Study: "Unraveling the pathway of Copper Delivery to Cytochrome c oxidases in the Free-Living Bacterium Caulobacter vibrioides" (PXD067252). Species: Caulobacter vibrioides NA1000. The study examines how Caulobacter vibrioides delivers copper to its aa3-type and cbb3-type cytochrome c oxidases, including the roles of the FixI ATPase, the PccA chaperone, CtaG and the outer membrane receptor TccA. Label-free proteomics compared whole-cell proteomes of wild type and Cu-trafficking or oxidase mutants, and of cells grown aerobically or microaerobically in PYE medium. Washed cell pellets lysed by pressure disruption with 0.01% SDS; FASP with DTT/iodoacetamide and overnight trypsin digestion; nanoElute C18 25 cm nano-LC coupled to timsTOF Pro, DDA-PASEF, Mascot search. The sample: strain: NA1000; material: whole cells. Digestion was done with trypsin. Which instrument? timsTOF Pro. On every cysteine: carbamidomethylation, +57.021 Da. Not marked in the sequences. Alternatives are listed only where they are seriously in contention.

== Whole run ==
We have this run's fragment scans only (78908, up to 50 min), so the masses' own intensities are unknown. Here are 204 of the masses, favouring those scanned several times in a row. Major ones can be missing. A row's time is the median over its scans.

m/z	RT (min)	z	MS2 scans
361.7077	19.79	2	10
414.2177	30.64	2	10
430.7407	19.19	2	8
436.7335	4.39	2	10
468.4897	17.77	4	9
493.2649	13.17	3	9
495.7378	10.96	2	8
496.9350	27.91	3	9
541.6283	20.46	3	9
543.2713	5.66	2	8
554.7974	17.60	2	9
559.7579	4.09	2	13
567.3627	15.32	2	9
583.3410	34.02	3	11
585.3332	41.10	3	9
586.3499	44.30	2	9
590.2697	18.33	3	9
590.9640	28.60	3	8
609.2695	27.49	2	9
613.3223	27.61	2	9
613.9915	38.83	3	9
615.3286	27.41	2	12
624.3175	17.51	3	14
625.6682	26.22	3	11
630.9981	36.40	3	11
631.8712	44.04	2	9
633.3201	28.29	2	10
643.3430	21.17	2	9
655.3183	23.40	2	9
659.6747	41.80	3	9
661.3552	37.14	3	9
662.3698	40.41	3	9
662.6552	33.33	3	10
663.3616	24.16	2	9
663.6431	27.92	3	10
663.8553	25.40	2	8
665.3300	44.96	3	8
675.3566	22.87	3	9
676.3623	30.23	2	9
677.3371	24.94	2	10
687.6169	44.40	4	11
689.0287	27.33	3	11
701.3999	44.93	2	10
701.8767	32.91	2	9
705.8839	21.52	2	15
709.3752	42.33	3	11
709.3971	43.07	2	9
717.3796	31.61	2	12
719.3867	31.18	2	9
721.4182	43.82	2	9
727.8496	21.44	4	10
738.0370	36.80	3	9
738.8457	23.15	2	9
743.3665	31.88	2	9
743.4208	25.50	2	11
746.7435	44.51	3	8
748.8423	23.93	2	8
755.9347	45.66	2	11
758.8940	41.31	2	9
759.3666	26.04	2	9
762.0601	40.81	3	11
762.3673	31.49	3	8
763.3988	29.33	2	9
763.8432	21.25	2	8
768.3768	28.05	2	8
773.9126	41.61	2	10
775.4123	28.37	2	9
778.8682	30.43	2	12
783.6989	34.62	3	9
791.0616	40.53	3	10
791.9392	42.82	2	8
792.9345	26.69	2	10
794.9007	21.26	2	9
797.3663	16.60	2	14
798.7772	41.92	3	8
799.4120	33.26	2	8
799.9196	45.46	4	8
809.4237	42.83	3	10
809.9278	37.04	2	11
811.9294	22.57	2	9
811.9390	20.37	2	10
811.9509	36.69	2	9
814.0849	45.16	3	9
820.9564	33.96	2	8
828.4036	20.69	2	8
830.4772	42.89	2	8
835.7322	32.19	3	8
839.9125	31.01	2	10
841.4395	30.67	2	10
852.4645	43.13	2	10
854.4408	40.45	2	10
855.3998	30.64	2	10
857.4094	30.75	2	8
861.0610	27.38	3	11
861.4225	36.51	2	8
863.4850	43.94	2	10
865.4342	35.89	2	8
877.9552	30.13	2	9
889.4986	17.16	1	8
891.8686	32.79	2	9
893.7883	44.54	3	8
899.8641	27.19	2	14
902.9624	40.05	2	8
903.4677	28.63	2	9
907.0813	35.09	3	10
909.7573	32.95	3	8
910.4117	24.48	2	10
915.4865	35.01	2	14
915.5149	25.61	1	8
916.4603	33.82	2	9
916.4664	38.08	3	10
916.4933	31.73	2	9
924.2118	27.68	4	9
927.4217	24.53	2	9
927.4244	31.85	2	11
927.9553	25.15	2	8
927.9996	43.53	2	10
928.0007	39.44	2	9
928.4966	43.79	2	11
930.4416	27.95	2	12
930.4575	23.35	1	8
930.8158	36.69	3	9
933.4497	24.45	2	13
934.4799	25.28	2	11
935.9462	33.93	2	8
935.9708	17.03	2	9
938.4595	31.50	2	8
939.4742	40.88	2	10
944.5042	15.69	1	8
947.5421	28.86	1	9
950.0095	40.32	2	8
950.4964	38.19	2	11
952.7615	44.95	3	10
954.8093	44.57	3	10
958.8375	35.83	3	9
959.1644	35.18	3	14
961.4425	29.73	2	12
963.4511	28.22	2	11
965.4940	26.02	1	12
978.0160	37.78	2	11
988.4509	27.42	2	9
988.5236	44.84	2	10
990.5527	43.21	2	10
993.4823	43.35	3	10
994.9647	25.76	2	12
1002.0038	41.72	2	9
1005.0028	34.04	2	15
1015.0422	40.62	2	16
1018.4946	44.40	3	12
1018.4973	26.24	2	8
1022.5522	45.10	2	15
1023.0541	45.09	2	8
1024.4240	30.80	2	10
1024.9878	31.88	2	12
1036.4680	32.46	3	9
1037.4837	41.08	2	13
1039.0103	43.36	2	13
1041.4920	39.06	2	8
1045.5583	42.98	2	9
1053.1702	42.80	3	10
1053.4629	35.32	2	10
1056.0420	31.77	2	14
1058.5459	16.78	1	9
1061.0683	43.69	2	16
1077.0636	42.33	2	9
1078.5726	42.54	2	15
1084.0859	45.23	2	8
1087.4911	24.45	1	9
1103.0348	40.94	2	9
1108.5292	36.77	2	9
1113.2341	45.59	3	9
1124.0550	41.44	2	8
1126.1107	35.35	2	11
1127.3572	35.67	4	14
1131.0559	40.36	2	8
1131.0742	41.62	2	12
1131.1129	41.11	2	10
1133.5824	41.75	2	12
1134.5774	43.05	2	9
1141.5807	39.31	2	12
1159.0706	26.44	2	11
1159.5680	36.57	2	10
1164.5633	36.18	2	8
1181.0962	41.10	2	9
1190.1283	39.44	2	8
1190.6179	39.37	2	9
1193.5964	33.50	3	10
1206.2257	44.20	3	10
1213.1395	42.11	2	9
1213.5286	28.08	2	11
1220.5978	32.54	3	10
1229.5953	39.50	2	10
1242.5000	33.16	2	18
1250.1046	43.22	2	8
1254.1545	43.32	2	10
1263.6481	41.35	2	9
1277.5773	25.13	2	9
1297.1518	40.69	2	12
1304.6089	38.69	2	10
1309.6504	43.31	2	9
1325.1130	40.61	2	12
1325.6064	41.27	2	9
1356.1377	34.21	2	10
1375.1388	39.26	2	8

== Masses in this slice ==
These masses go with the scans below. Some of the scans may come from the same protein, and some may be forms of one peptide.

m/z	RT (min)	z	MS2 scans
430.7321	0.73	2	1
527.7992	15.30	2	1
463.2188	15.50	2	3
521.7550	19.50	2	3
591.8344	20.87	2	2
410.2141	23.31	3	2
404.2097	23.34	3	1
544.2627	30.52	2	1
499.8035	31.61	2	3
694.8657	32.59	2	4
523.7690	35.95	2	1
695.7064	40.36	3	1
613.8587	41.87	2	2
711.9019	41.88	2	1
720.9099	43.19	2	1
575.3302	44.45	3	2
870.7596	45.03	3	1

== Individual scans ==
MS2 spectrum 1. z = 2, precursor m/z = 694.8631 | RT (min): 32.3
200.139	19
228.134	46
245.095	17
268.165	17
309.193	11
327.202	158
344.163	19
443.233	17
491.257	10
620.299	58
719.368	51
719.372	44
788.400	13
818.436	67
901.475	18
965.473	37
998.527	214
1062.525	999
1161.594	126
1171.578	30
Annotation:
| m/z | ion |
|---|---|
| 491.257 | y4+ |
| 620.299 | y5+ |
| 719.368 | y6+ |
| 818.436 | y7+ |
| 965.473 | y8+ |
| 1062.525 | y9+ |
| 1161.594 | y10+ |
| 228.134 | b2+ |
| 327.202 | b3+ |
| 901.475 | y8-CH4SO+ |
| 998.527 | y9-CH4SO+ |
| 309.193 | b3-H2O+ |
| 200.139 | a2+ |
| 245.095 | int PM[Oxidation] |
| 344.163 | int VPM[Oxidation] |
| 443.233 | int VPM[Oxidation]V |
ID: NLVPM[Oxidation]VVEQTSR
Match confidence: 99%

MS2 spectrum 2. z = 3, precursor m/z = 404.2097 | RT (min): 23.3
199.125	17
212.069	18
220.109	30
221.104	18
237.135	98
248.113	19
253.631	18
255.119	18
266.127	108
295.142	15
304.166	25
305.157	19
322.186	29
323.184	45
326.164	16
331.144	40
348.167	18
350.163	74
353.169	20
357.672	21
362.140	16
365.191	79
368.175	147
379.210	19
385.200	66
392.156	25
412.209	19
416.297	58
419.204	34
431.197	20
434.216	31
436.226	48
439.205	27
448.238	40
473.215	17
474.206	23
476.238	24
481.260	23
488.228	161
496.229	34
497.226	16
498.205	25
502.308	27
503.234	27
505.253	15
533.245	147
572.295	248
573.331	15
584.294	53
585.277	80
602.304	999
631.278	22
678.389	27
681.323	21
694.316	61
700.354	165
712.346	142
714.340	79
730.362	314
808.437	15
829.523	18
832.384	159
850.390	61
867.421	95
Annotation:
| m/z | ion |
|---|---|
| 322.186 | y2+ |
| 379.210 | y3+ |
| 436.226 | y4+ |
| 505.253 | y5+ |
| 602.304 | y6+ |
| 730.362 | y7+ |
| 867.421 | y8+ |
| 434.216 | y8++ |
| 481.260 | b4+ |
| 305.157 | b5++ |
| 419.204 | y4-NH3+ |
| 488.228 | y5-NH3+ |
| 584.294 | y6-H2O+ |
| 585.277 | y6-NH3+ |
| 712.346 | y7-H2O+ |
| 850.390 | y8-NH3+ |
| 237.135 | int VH |
| 266.127 | int HQ |
| 295.142 | int QPS[Dehydrated] |
| 365.191 | int VHQ |
| 368.175 | int MVH |
ID: IMVHQPS[Dehydrated]GGFR
Match confidence: 90%

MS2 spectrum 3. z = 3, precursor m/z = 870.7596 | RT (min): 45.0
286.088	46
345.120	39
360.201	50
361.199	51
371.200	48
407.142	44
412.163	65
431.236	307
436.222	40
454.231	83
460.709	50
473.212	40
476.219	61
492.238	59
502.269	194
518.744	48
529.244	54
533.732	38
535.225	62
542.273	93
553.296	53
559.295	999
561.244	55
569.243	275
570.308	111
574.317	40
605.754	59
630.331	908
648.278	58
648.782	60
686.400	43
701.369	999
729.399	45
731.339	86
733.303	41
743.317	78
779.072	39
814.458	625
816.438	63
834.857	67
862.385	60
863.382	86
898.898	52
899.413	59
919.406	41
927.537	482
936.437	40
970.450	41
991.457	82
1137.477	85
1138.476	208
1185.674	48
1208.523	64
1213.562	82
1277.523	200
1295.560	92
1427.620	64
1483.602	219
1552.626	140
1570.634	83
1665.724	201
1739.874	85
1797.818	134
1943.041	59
Annotation:
| m/z | ion |
|---|---|
| 360.201 | y3+ |
| 431.236 | y4+ |
| 502.269 | y5+ |
| 559.295 | y6+ |
| 630.331 | y7+ |
| 701.369 | y8+ |
| 814.458 | y9+ |
| 927.537 | y10+ |
| 731.339 | b7+ |
| 862.385 | b8+ |
| 919.406 | b9+ |
| 1137.477 | b11+ |
| 1208.523 | b12+ |
| 1295.560 | b13+ |
| 1483.602 | b15+ |
| 1570.634 | b16+ |
| 542.273 | y6-NH3+ |
| 454.231 | b5-H2O+ |
| 553.296 | b6-H2O+ |
| 1277.523 | b13-H2O+ |
| 1552.626 | b16-H2O+ |
| 1665.724 | b17-H2O+ |
| 407.142 | int MGM[Oxidation]A |
ID: SPVSTVCMGM[Oxidation]AASMGSLLLAAGAAGQR
Match confidence: 95%

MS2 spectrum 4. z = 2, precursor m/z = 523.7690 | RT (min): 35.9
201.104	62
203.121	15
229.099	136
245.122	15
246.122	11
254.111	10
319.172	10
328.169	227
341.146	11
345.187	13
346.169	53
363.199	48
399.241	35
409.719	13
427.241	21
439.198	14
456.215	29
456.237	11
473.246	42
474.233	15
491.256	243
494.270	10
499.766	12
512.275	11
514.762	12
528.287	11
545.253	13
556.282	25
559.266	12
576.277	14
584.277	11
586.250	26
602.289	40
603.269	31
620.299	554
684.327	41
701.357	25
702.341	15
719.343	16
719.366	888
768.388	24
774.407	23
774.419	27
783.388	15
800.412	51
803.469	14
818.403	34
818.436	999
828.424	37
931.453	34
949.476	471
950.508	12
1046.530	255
Against scan 1, the neutral mass is about 342.19 Da lighter. The peaks in common include that scan's y4+, y5+, y6+ and y7+.
Annotation:
| m/z | ion |
|---|---|
| 363.199 | y3+ |
| 491.256 | y4+ |
| 620.299 | y5+ |
| 719.366 | y6+ |
| 818.436 | y7+ |
| 409.719 | y7++ |
| 949.476 | y8+ |
| 229.099 | b2+ |
| 328.169 | b3+ |
| 427.241 | b4+ |
| 556.282 | b5+ |
| 245.122 | y2-NH3+ |
| 345.187 | y3-H2O+ |
| 346.169 | y3-NH3+ |
| 473.246 | y4-H2O+ |
| 474.233 | y4-NH3+ |
| 602.289 | y5-H2O+ |
| 603.269 | y5-NH3+ |
| 701.357 | y6-H2O+ |
| 702.341 | y6-NH3+ |
| 201.104 | a2+ |
| 399.241 | a4+ |
| 528.287 | a5+ |
| 514.762 | parent-H2O++ |
| 1046.530 | parent+ |
ID: PMVVEQTSR
Match confidence: 99%

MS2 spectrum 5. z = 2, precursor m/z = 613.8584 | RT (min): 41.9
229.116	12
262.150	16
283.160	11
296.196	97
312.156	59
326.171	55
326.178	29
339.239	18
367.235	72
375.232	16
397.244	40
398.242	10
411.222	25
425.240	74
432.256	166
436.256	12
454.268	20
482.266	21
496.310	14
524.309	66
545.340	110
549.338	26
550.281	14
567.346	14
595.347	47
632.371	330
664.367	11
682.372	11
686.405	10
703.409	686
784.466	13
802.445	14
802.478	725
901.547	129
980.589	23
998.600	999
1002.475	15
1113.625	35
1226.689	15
Annotation:
| m/z | ion |
|---|---|
| 262.150 | y2+ |
| 375.232 | y3+ |
| 432.256 | y4+ |
| 545.340 | y5+ |
| 632.371 | y6+ |
| 703.409 | y7+ |
| 802.478 | y8+ |
| 901.547 | y9+ |
| 998.600 | y10+ |
| 1113.625 | y11+ |
| 229.116 | b2+ |
| 326.171 | b3+ |
| 425.240 | b4+ |
| 524.309 | b5+ |
| 595.347 | b6+ |
| 682.372 | b7+ |
| 784.466 | y8-H2O+ |
| 980.589 | y10-H2O+ |
| 664.367 | b7-H2O+ |
| 397.244 | a4+ |
| 496.310 | a5+ |
| 567.346 | a6+ |
| 296.196 | int PVV |
| 312.156 | int DPV |
| 367.235 | int PVVA |
| 411.222 | int DPVV |
| 454.268 | int PVVAS |
ID: LDPVVASIGLSR
Match confidence: 99%

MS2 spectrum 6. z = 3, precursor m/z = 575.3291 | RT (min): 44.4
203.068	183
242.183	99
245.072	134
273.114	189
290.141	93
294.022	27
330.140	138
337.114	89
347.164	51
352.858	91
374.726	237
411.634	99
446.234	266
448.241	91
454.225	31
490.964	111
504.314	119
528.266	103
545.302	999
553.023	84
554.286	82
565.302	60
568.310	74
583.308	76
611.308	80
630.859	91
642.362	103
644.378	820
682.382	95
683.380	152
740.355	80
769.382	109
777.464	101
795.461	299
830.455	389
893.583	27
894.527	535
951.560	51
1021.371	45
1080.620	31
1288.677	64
Annotation:
| m/z | ion |
|---|---|
| 290.141 | y2+ |
| 347.164 | y3+ |
| 446.234 | y4+ |
| 545.302 | y5+ |
| 644.378 | y6+ |
| 830.455 | y7+ |
| 682.382 | b6+ |
| 795.461 | b7+ |
| 894.527 | b8+ |
| 1080.620 | b9+ |
| 330.140 | y3-NH3+ |
| 777.464 | b7-H2O+ |
| 630.859 | b11-H2O++ |
ID: VIKPDELVWVVVGDR
Match confidence: 99%

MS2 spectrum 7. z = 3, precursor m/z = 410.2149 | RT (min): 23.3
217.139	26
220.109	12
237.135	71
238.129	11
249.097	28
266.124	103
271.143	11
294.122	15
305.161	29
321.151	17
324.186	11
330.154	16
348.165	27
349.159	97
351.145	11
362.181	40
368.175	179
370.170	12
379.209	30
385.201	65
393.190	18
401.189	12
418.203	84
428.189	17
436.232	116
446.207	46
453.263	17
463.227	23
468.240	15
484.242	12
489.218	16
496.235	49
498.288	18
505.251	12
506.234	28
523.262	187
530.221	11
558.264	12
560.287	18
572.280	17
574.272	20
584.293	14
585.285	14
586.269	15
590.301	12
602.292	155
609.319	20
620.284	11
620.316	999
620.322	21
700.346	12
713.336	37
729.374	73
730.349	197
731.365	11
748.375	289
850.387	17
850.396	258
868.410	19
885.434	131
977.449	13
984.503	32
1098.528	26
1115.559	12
Against scan 2, this peptide measures about 18.02 Da heavier. The peaks in common include scan 2's b5++, y3+ and y4+. Shifted by that mass: that scan's y5+ to 523.262, y6+ to 620.316, y7+ to 748.375, y8+ to 885.434.
Annotation:
| m/z | ion |
|---|---|
| 379.209 | y3+ |
| 436.232 | y4+ |
| 523.262 | y5+ |
| 620.316 | y6+ |
| 748.375 | y7+ |
| 885.434 | y8+ |
| 984.503 | y9+ |
| 609.319 | b5+ |
| 305.161 | b5++ |
| 362.181 | y3-NH3+ |
| 505.251 | y5-H2O+ |
| 506.234 | y5-NH3+ |
| 868.410 | y8-NH3+ |
| 484.242 | y9-NH3++ |
| 217.139 | a2+ |
| 237.135 | int VH |
| 238.129 | int HQ-CO |
| 266.124 | int HQ |
| 368.175 | int MVH |
| 370.170 | int QPSG |
| 446.207 | int PSGGF |
| 496.235 | int MVHQ |
ID: IMVHQPSGGFR
Match confidence: 99%

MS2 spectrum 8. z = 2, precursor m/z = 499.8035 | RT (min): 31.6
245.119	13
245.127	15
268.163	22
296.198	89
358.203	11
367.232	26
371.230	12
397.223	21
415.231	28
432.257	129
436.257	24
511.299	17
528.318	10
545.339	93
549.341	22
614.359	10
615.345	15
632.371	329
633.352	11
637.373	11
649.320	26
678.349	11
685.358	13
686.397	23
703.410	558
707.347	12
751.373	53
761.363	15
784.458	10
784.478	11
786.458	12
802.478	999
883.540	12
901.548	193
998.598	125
Compared with scan 5, the neutral mass is about 228.11 Da lighter. Shared peaks include that scan's y4+, y5+, y6+, y7+, y8+ and y9+. Moved by the same mass: that scan's b5+ to 296.198 (b3+ here), b6+ to 367.232 (b4+ here).
Annotation:
| m/z | ion |
|---|---|
| 432.257 | y4+ |
| 545.339 | y5+ |
| 632.371 | y6+ |
| 703.410 | y7+ |
| 802.478 | y8+ |
| 901.548 | y9+ |
| 296.198 | b3+ |
| 367.232 | b4+ |
| 245.127 | y2-NH3+ |
| 415.231 | y4-NH3+ |
| 528.318 | y5-NH3+ |
| 614.359 | y6-H2O+ |
| 615.345 | y6-NH3+ |
| 883.540 | y9-H2O+ |
| 436.257 | b5-H2O+ |
| 549.341 | b6-H2O+ |
| 998.598 | parent+ |
| 371.230 | int VASI |
ID: PVVASIGLSR
Match confidence: 99%

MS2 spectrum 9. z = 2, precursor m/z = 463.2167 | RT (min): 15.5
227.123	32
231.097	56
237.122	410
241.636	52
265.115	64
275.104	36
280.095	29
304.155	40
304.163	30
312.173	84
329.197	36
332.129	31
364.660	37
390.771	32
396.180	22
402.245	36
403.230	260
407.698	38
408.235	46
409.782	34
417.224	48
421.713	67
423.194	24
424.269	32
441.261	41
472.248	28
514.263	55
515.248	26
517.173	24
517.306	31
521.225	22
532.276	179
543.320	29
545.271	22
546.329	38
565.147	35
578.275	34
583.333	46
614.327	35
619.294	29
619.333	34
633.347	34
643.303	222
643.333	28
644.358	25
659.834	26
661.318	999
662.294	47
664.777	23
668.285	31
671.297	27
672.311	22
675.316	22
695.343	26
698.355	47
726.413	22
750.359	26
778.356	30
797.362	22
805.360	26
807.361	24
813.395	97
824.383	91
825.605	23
Annotation:
| m/z | ion |
|---|---|
| 304.163 | y2+ |
| 403.230 | y3+ |
| 532.276 | y4+ |
| 661.318 | y5+ |
| 824.383 | y6+ |
| 265.115 | b2+ |
| 514.263 | y4-H2O+ |
| 515.248 | y4-NH3+ |
| 643.303 | y5-H2O+ |
| 807.361 | y6-NH3+ |
| 237.122 | a2+ |
| 521.225 | int YEEV |
ID: TYEEVER
Match confidence: 99%

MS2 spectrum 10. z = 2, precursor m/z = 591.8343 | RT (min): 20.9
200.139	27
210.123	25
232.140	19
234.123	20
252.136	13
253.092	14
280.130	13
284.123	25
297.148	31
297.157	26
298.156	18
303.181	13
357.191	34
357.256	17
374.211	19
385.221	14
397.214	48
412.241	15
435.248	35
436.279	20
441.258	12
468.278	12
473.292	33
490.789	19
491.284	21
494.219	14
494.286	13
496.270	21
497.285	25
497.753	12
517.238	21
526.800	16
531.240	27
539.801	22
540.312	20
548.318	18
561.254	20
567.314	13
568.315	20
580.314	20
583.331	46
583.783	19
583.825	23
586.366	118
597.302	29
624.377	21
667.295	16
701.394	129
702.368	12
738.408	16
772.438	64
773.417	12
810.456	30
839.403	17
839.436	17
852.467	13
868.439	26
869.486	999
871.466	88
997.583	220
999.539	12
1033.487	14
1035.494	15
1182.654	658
Annotation:
| m/z | ion |
|---|---|
| 232.140 | y2+ |
| 303.181 | y3+ |
| 374.211 | y4+ |
| 473.292 | y5+ |
| 586.366 | y6+ |
| 701.394 | y7+ |
| 772.438 | y8+ |
| 869.486 | y9+ |
| 435.248 | y9++ |
| 997.583 | y10+ |
| 597.302 | b6+ |
| 357.191 | y4-NH3+ |
| 852.467 | y9-NH3+ |
| 490.789 | y10-NH3++ |
| 297.157 | b3-NH3+ |
| 496.270 | b11-NH3++ |
| 583.331 | parent-NH3++ |
| 200.139 | int AK |
| 284.123 | int PAD |
| 567.314 | int PADLVA |
ID: NAKPADLVAAGR
Match confidence: 99%

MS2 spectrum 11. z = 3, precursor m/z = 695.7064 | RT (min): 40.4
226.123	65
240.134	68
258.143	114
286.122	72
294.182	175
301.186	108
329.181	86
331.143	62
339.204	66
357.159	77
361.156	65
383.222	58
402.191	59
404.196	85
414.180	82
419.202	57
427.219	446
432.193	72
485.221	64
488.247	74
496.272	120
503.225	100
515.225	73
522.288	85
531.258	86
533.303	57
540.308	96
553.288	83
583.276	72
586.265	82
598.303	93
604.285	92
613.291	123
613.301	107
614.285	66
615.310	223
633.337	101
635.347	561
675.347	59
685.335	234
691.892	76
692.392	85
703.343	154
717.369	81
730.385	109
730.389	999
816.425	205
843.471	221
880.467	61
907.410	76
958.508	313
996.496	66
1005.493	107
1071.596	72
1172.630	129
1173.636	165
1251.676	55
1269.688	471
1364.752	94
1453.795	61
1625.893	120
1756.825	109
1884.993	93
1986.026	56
Annotation:
| m/z | ion |
|---|---|
| 294.182 | y2+ |
| 496.272 | y4+ |
| 633.337 | y5+ |
| 730.389 | y6+ |
| 843.471 | y7+ |
| 958.508 | y8+ |
| 1071.596 | y9+ |
| 1172.630 | y10+ |
| 1269.688 | y11+ |
| 635.347 | y11++ |
| 691.892 | y12++ |
| 1453.795 | y13+ |
| 1625.893 | y15+ |
| 1884.993 | y18+ |
| 1986.026 | y19+ |
| 258.143 | b3+ |
| 329.181 | b4+ |
| 531.258 | b6+ |
| 703.343 | b8+ |
| 816.425 | b9+ |
| 1251.676 | y11-H2O+ |
| 1364.752 | y12-H2O+ |
| 240.134 | b3-H2O+ |
| 614.285 | b7-H2O+ |
| 685.335 | b8-H2O+ |
| 301.186 | a4+ |
| 675.347 | a8+ |
| 331.143 | int GAMA |
| 361.156 | int TGAM |
| 427.219 | int PTID |
| 692.392 | y12++ iso1 |
| 1173.636 | y10+ iso1 |
ID: VTGAMATALPTIDIPHTTFK
Match confidence: 99%

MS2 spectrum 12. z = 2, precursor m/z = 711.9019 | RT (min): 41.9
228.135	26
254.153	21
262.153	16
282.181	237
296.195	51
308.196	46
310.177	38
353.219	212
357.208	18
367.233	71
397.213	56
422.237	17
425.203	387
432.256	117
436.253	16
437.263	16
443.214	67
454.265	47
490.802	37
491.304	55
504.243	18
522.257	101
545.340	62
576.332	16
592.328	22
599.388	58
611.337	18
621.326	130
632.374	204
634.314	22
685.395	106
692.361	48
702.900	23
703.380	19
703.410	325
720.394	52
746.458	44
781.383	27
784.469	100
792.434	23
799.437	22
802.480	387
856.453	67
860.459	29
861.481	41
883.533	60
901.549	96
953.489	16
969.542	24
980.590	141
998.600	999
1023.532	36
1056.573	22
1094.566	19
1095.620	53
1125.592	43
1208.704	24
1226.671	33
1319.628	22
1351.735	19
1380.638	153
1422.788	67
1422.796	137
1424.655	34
Against scan 5, this peptide measures about 196.09 Da heavier. Shared peaks include scan 5's y2+, y4+, y5+, y6+, y7+, y8+, y9+ and y10+. Moved by the same mass: that scan's b2+ to 425.203 (b4+ here), b3+ to 522.257 (b5+ here), b4+ to 621.326 (b6+ here), b5+ to 720.394 (b7+ here).
Annotation:
| m/z | ion |
|---|---|
| 262.153 | y2+ |
| 432.256 | y4+ |
| 545.340 | y5+ |
| 632.374 | y6+ |
| 703.410 | y7+ |
| 802.480 | y8+ |
| 901.549 | y9+ |
| 998.600 | y10+ |
| 1095.620 | y11+ |
| 1208.704 | y12+ |
| 425.203 | b4+ |
| 522.257 | b5+ |
| 621.326 | b6+ |
| 720.394 | b7+ |
| 685.395 | y7-H2O+ |
| 784.469 | y8-H2O+ |
| 883.533 | y9-H2O+ |
| 980.590 | y10-H2O+ |
| 490.802 | y10-H2O++ |
| 310.177 | b3-H2O+ |
| 504.243 | b5-H2O+ |
| 860.459 | b9-H2O+ |
| 702.900 | parent-H2O++ |
| 1422.796 | parent+ |
| 296.195 | int PVV |
| 367.233 | int PVVA |
| 454.265 | int PVVAS |
ID: VDLD[Dehydrated]PVVASIGLSR
Match confidence: 80%
Not ruled out: VD[Dehydrated]LDPVVASIGLSR [5%]

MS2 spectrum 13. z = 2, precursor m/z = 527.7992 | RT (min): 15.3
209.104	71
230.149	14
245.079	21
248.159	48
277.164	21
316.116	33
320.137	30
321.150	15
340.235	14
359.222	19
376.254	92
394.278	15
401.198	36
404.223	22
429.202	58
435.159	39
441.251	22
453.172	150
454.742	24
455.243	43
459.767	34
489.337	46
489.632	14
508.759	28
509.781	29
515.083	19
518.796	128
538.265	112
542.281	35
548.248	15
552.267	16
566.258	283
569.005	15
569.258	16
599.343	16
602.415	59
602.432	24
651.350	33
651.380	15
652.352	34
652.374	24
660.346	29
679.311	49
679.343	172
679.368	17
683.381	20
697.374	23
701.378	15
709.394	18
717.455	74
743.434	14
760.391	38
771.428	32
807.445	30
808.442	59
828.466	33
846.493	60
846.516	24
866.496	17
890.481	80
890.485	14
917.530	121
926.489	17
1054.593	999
Annotation:
| m/z | ion |
|---|---|
| 248.159 | y2+ |
| 376.254 | y3+ |
| 489.337 | y4+ |
| 602.432 | y5+ |
| 717.455 | y6+ |
| 359.222 | y6++ |
| 846.493 | y7+ |
| 917.530 | y8+ |
| 209.104 | b2+ |
| 453.172 | b4+ |
| 566.258 | b5+ |
| 679.343 | b6+ |
| 807.445 | b7+ |
| 404.223 | b7++ |
| 454.742 | b8++ |
| 230.149 | y2-H2O+ |
| 320.137 | b3-H2O+ |
| 435.159 | b4-H2O+ |
| 548.248 | b5-H2O+ |
| 890.481 | b8-H2O+ |
| 538.265 | a5+ |
| 651.350 | a6+ |
| 518.796 | parent-H2O++ |
| 1054.593 | parent+ |
| 316.116 | int AED |
ID: HAEDIIKTK
Match confidence: 99%

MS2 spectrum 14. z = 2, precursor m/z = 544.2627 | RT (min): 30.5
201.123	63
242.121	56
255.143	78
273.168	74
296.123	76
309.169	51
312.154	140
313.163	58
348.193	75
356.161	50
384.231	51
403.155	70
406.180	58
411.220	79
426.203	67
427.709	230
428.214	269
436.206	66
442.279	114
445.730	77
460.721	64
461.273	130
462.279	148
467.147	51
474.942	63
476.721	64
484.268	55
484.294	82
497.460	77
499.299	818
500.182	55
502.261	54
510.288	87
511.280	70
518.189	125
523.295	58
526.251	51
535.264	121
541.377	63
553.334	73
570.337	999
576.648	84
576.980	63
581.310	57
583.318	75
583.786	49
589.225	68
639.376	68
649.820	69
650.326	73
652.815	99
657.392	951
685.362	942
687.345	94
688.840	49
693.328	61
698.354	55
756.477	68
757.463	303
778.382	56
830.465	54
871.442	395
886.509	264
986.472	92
Annotation:
| m/z | ion |
|---|---|
| 442.279 | y4+ |
| 499.299 | y5+ |
| 570.337 | y6+ |
| 685.362 | y7+ |
| 871.442 | y8+ |
| 986.472 | y9+ |
| 518.189 | b4+ |
| 589.225 | b5+ |
| 255.143 | y2-NH3+ |
| 427.709 | y8-NH3++ |
| 500.182 | b4-H2O+ |
| 535.264 | parent-H2O++ |
ID: TDWDAGGLPR
Match confidence: 99%

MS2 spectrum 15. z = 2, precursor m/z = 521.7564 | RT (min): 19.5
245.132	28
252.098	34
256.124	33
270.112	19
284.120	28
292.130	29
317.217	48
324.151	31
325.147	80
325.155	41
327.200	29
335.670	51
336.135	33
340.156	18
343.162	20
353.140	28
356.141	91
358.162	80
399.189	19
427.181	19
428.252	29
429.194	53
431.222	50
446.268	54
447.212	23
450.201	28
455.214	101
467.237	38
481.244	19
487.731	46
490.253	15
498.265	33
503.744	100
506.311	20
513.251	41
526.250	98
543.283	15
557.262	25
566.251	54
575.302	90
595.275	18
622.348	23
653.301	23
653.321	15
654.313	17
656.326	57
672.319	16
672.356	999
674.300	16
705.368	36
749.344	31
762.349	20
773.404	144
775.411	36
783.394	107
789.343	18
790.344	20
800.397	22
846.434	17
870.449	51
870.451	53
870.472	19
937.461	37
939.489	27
Annotation:
| m/z | ion |
|---|---|
| 317.217 | y3+ |
| 446.268 | y4+ |
| 575.302 | y5+ |
| 672.356 | y6+ |
| 773.404 | y7+ |
| 870.451 | y8+ |
| 270.112 | b3+ |
| 428.252 | y4-H2O+ |
| 252.098 | b3-H2O+ |
| 353.140 | b4-H2O+ |
| 450.201 | b5-H2O+ |
| 358.162 | int EEV |
| 455.214 | int PEEV |
| 526.250 | int PEEVA |
ID: DGPTPEEVAK
Match confidence: 99%

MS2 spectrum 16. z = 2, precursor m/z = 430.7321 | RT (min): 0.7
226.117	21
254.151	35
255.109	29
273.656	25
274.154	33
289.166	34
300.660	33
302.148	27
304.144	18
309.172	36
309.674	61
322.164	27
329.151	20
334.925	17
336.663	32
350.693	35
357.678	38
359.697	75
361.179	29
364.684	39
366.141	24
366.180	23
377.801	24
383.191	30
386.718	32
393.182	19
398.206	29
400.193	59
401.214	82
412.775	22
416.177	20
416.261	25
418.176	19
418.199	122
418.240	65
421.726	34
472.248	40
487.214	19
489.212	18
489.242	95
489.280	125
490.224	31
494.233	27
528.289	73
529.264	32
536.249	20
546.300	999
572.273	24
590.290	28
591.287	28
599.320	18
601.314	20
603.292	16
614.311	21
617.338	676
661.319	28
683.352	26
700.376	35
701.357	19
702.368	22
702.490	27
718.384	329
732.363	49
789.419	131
Annotation:
| m/z | ion |
|---|---|
| 418.240 | y3+ |
| 489.280 | y4+ |
| 546.300 | y5+ |
| 273.656 | y5++ |
| 617.338 | y6+ |
| 309.172 | y6++ |
| 718.384 | y7+ |
| 359.697 | y7++ |
| 789.419 | y8+ |
| 357.678 | b8++ |
| 401.214 | y3-NH3+ |
| 472.248 | y4-NH3+ |
| 528.289 | y5-H2O+ |
| 599.320 | y6-H2O+ |
| 300.660 | y6-NH3++ |
| 700.376 | y7-H2O+ |
| 701.357 | y7-NH3+ |
| 350.693 | y7-H2O++ |
| 226.117 | b3-H2O+ |
| 421.726 | parent-H2O++ |
| 400.193 | int GADR |
ID: AATAGADRK
Match confidence: 99%

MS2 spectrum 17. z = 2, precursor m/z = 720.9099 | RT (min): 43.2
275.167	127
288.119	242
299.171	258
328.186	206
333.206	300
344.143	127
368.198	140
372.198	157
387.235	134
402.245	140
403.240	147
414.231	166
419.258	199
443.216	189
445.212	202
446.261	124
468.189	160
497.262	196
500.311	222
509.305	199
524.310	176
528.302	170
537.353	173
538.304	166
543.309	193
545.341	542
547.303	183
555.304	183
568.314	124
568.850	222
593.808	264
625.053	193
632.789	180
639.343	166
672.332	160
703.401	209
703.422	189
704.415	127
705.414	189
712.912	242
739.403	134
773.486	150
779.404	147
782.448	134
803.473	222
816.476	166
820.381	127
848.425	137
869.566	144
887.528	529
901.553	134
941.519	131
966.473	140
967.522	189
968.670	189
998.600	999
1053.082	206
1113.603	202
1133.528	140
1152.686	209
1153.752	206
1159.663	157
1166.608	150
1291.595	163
Relative to scan 5, the neutral mass is about 214.10 Da heavier. Shared peaks include scan 5's y5+, y7+, y9+ and y10+. Moved by the same mass: that scan's b2+ to 443.216 (b4+ here), b4+ to 639.343 (b6+ here).
Annotation:
| m/z | ion |
|---|---|
| 545.341 | y5+ |
| 703.401 | y7+ |
| 901.553 | y9+ |
| 998.600 | y10+ |
| 328.186 | b3+ |
| 443.216 | b4+ |
| 639.343 | b6+ |
ID: VDLDPVVASIGLSR
Match confidence: 90%

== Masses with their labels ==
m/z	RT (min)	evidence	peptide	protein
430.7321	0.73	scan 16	AATAGADRK	M16 family peptidase (A0A0H3CB39)
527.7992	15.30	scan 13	HAEDIIKTK	clpP
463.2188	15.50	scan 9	TYEEVER	clpP
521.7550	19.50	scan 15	DGPTPEEVAK	M16 family peptidase (A0A0H3CB39)
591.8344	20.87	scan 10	NAKPADLVAAGR	M16 family peptidase (A0A0H3CB39)
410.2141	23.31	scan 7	IMVHQPSGGFR	clpP
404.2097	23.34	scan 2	IMVHQPS[Dehydrated]GGFR	clpP
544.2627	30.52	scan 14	TDWDAGGLPR	Acyl-CoA dehydrogenase (A0A258D0J8)
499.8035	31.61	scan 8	PVVASIGLSR	ompW
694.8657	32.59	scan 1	NLVPM[Oxidation]VVEQTSR	clpP
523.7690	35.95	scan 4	PMVVEQTSR	clpP
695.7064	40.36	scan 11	VTGAMATALPTIDIPHTTFK	M16 family peptidase (A0A0H3CB39)
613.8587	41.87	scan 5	LDPVVASIGLSR	ompW
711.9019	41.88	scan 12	VDLD[Dehydrated]PVVASIGLSR (site uncertain)	ompW
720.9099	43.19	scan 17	VDLDPVVASIGLSR	ompW
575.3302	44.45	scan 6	VIKPDELVWVVVGDR	M16 family peptidase (A0A0H3CB39)
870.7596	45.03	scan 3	SPVSTVCMGM[Oxidation]AASMGSLLLAAGAAGQR	clpP

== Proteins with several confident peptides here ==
- Scans 1, 2, 3, 4, 7, 9 and 13: 6 peptides of ATP-dependent Clp protease proteolytic subunit (clpP, B8GX16). These scans cover residues 10-21, 94-120, 128-138, 147-155 and 169-175 of its 209 residues.
- Scans 5, 8, 12 and 17: 3 peptides of OmpW family outer membrane cation channel (ompW, A0A0H3C811). These scans cover residues 199-212 of its 214 residues.
- Scans 6, 10, 11, 15 and 16: 5 peptides of M16 family peptidase (CCNA_02661, A0A0H3CB39). These scans cover residues 46-65, 391-400, 448-459, 479-487 and 896-910 of its 935 residues.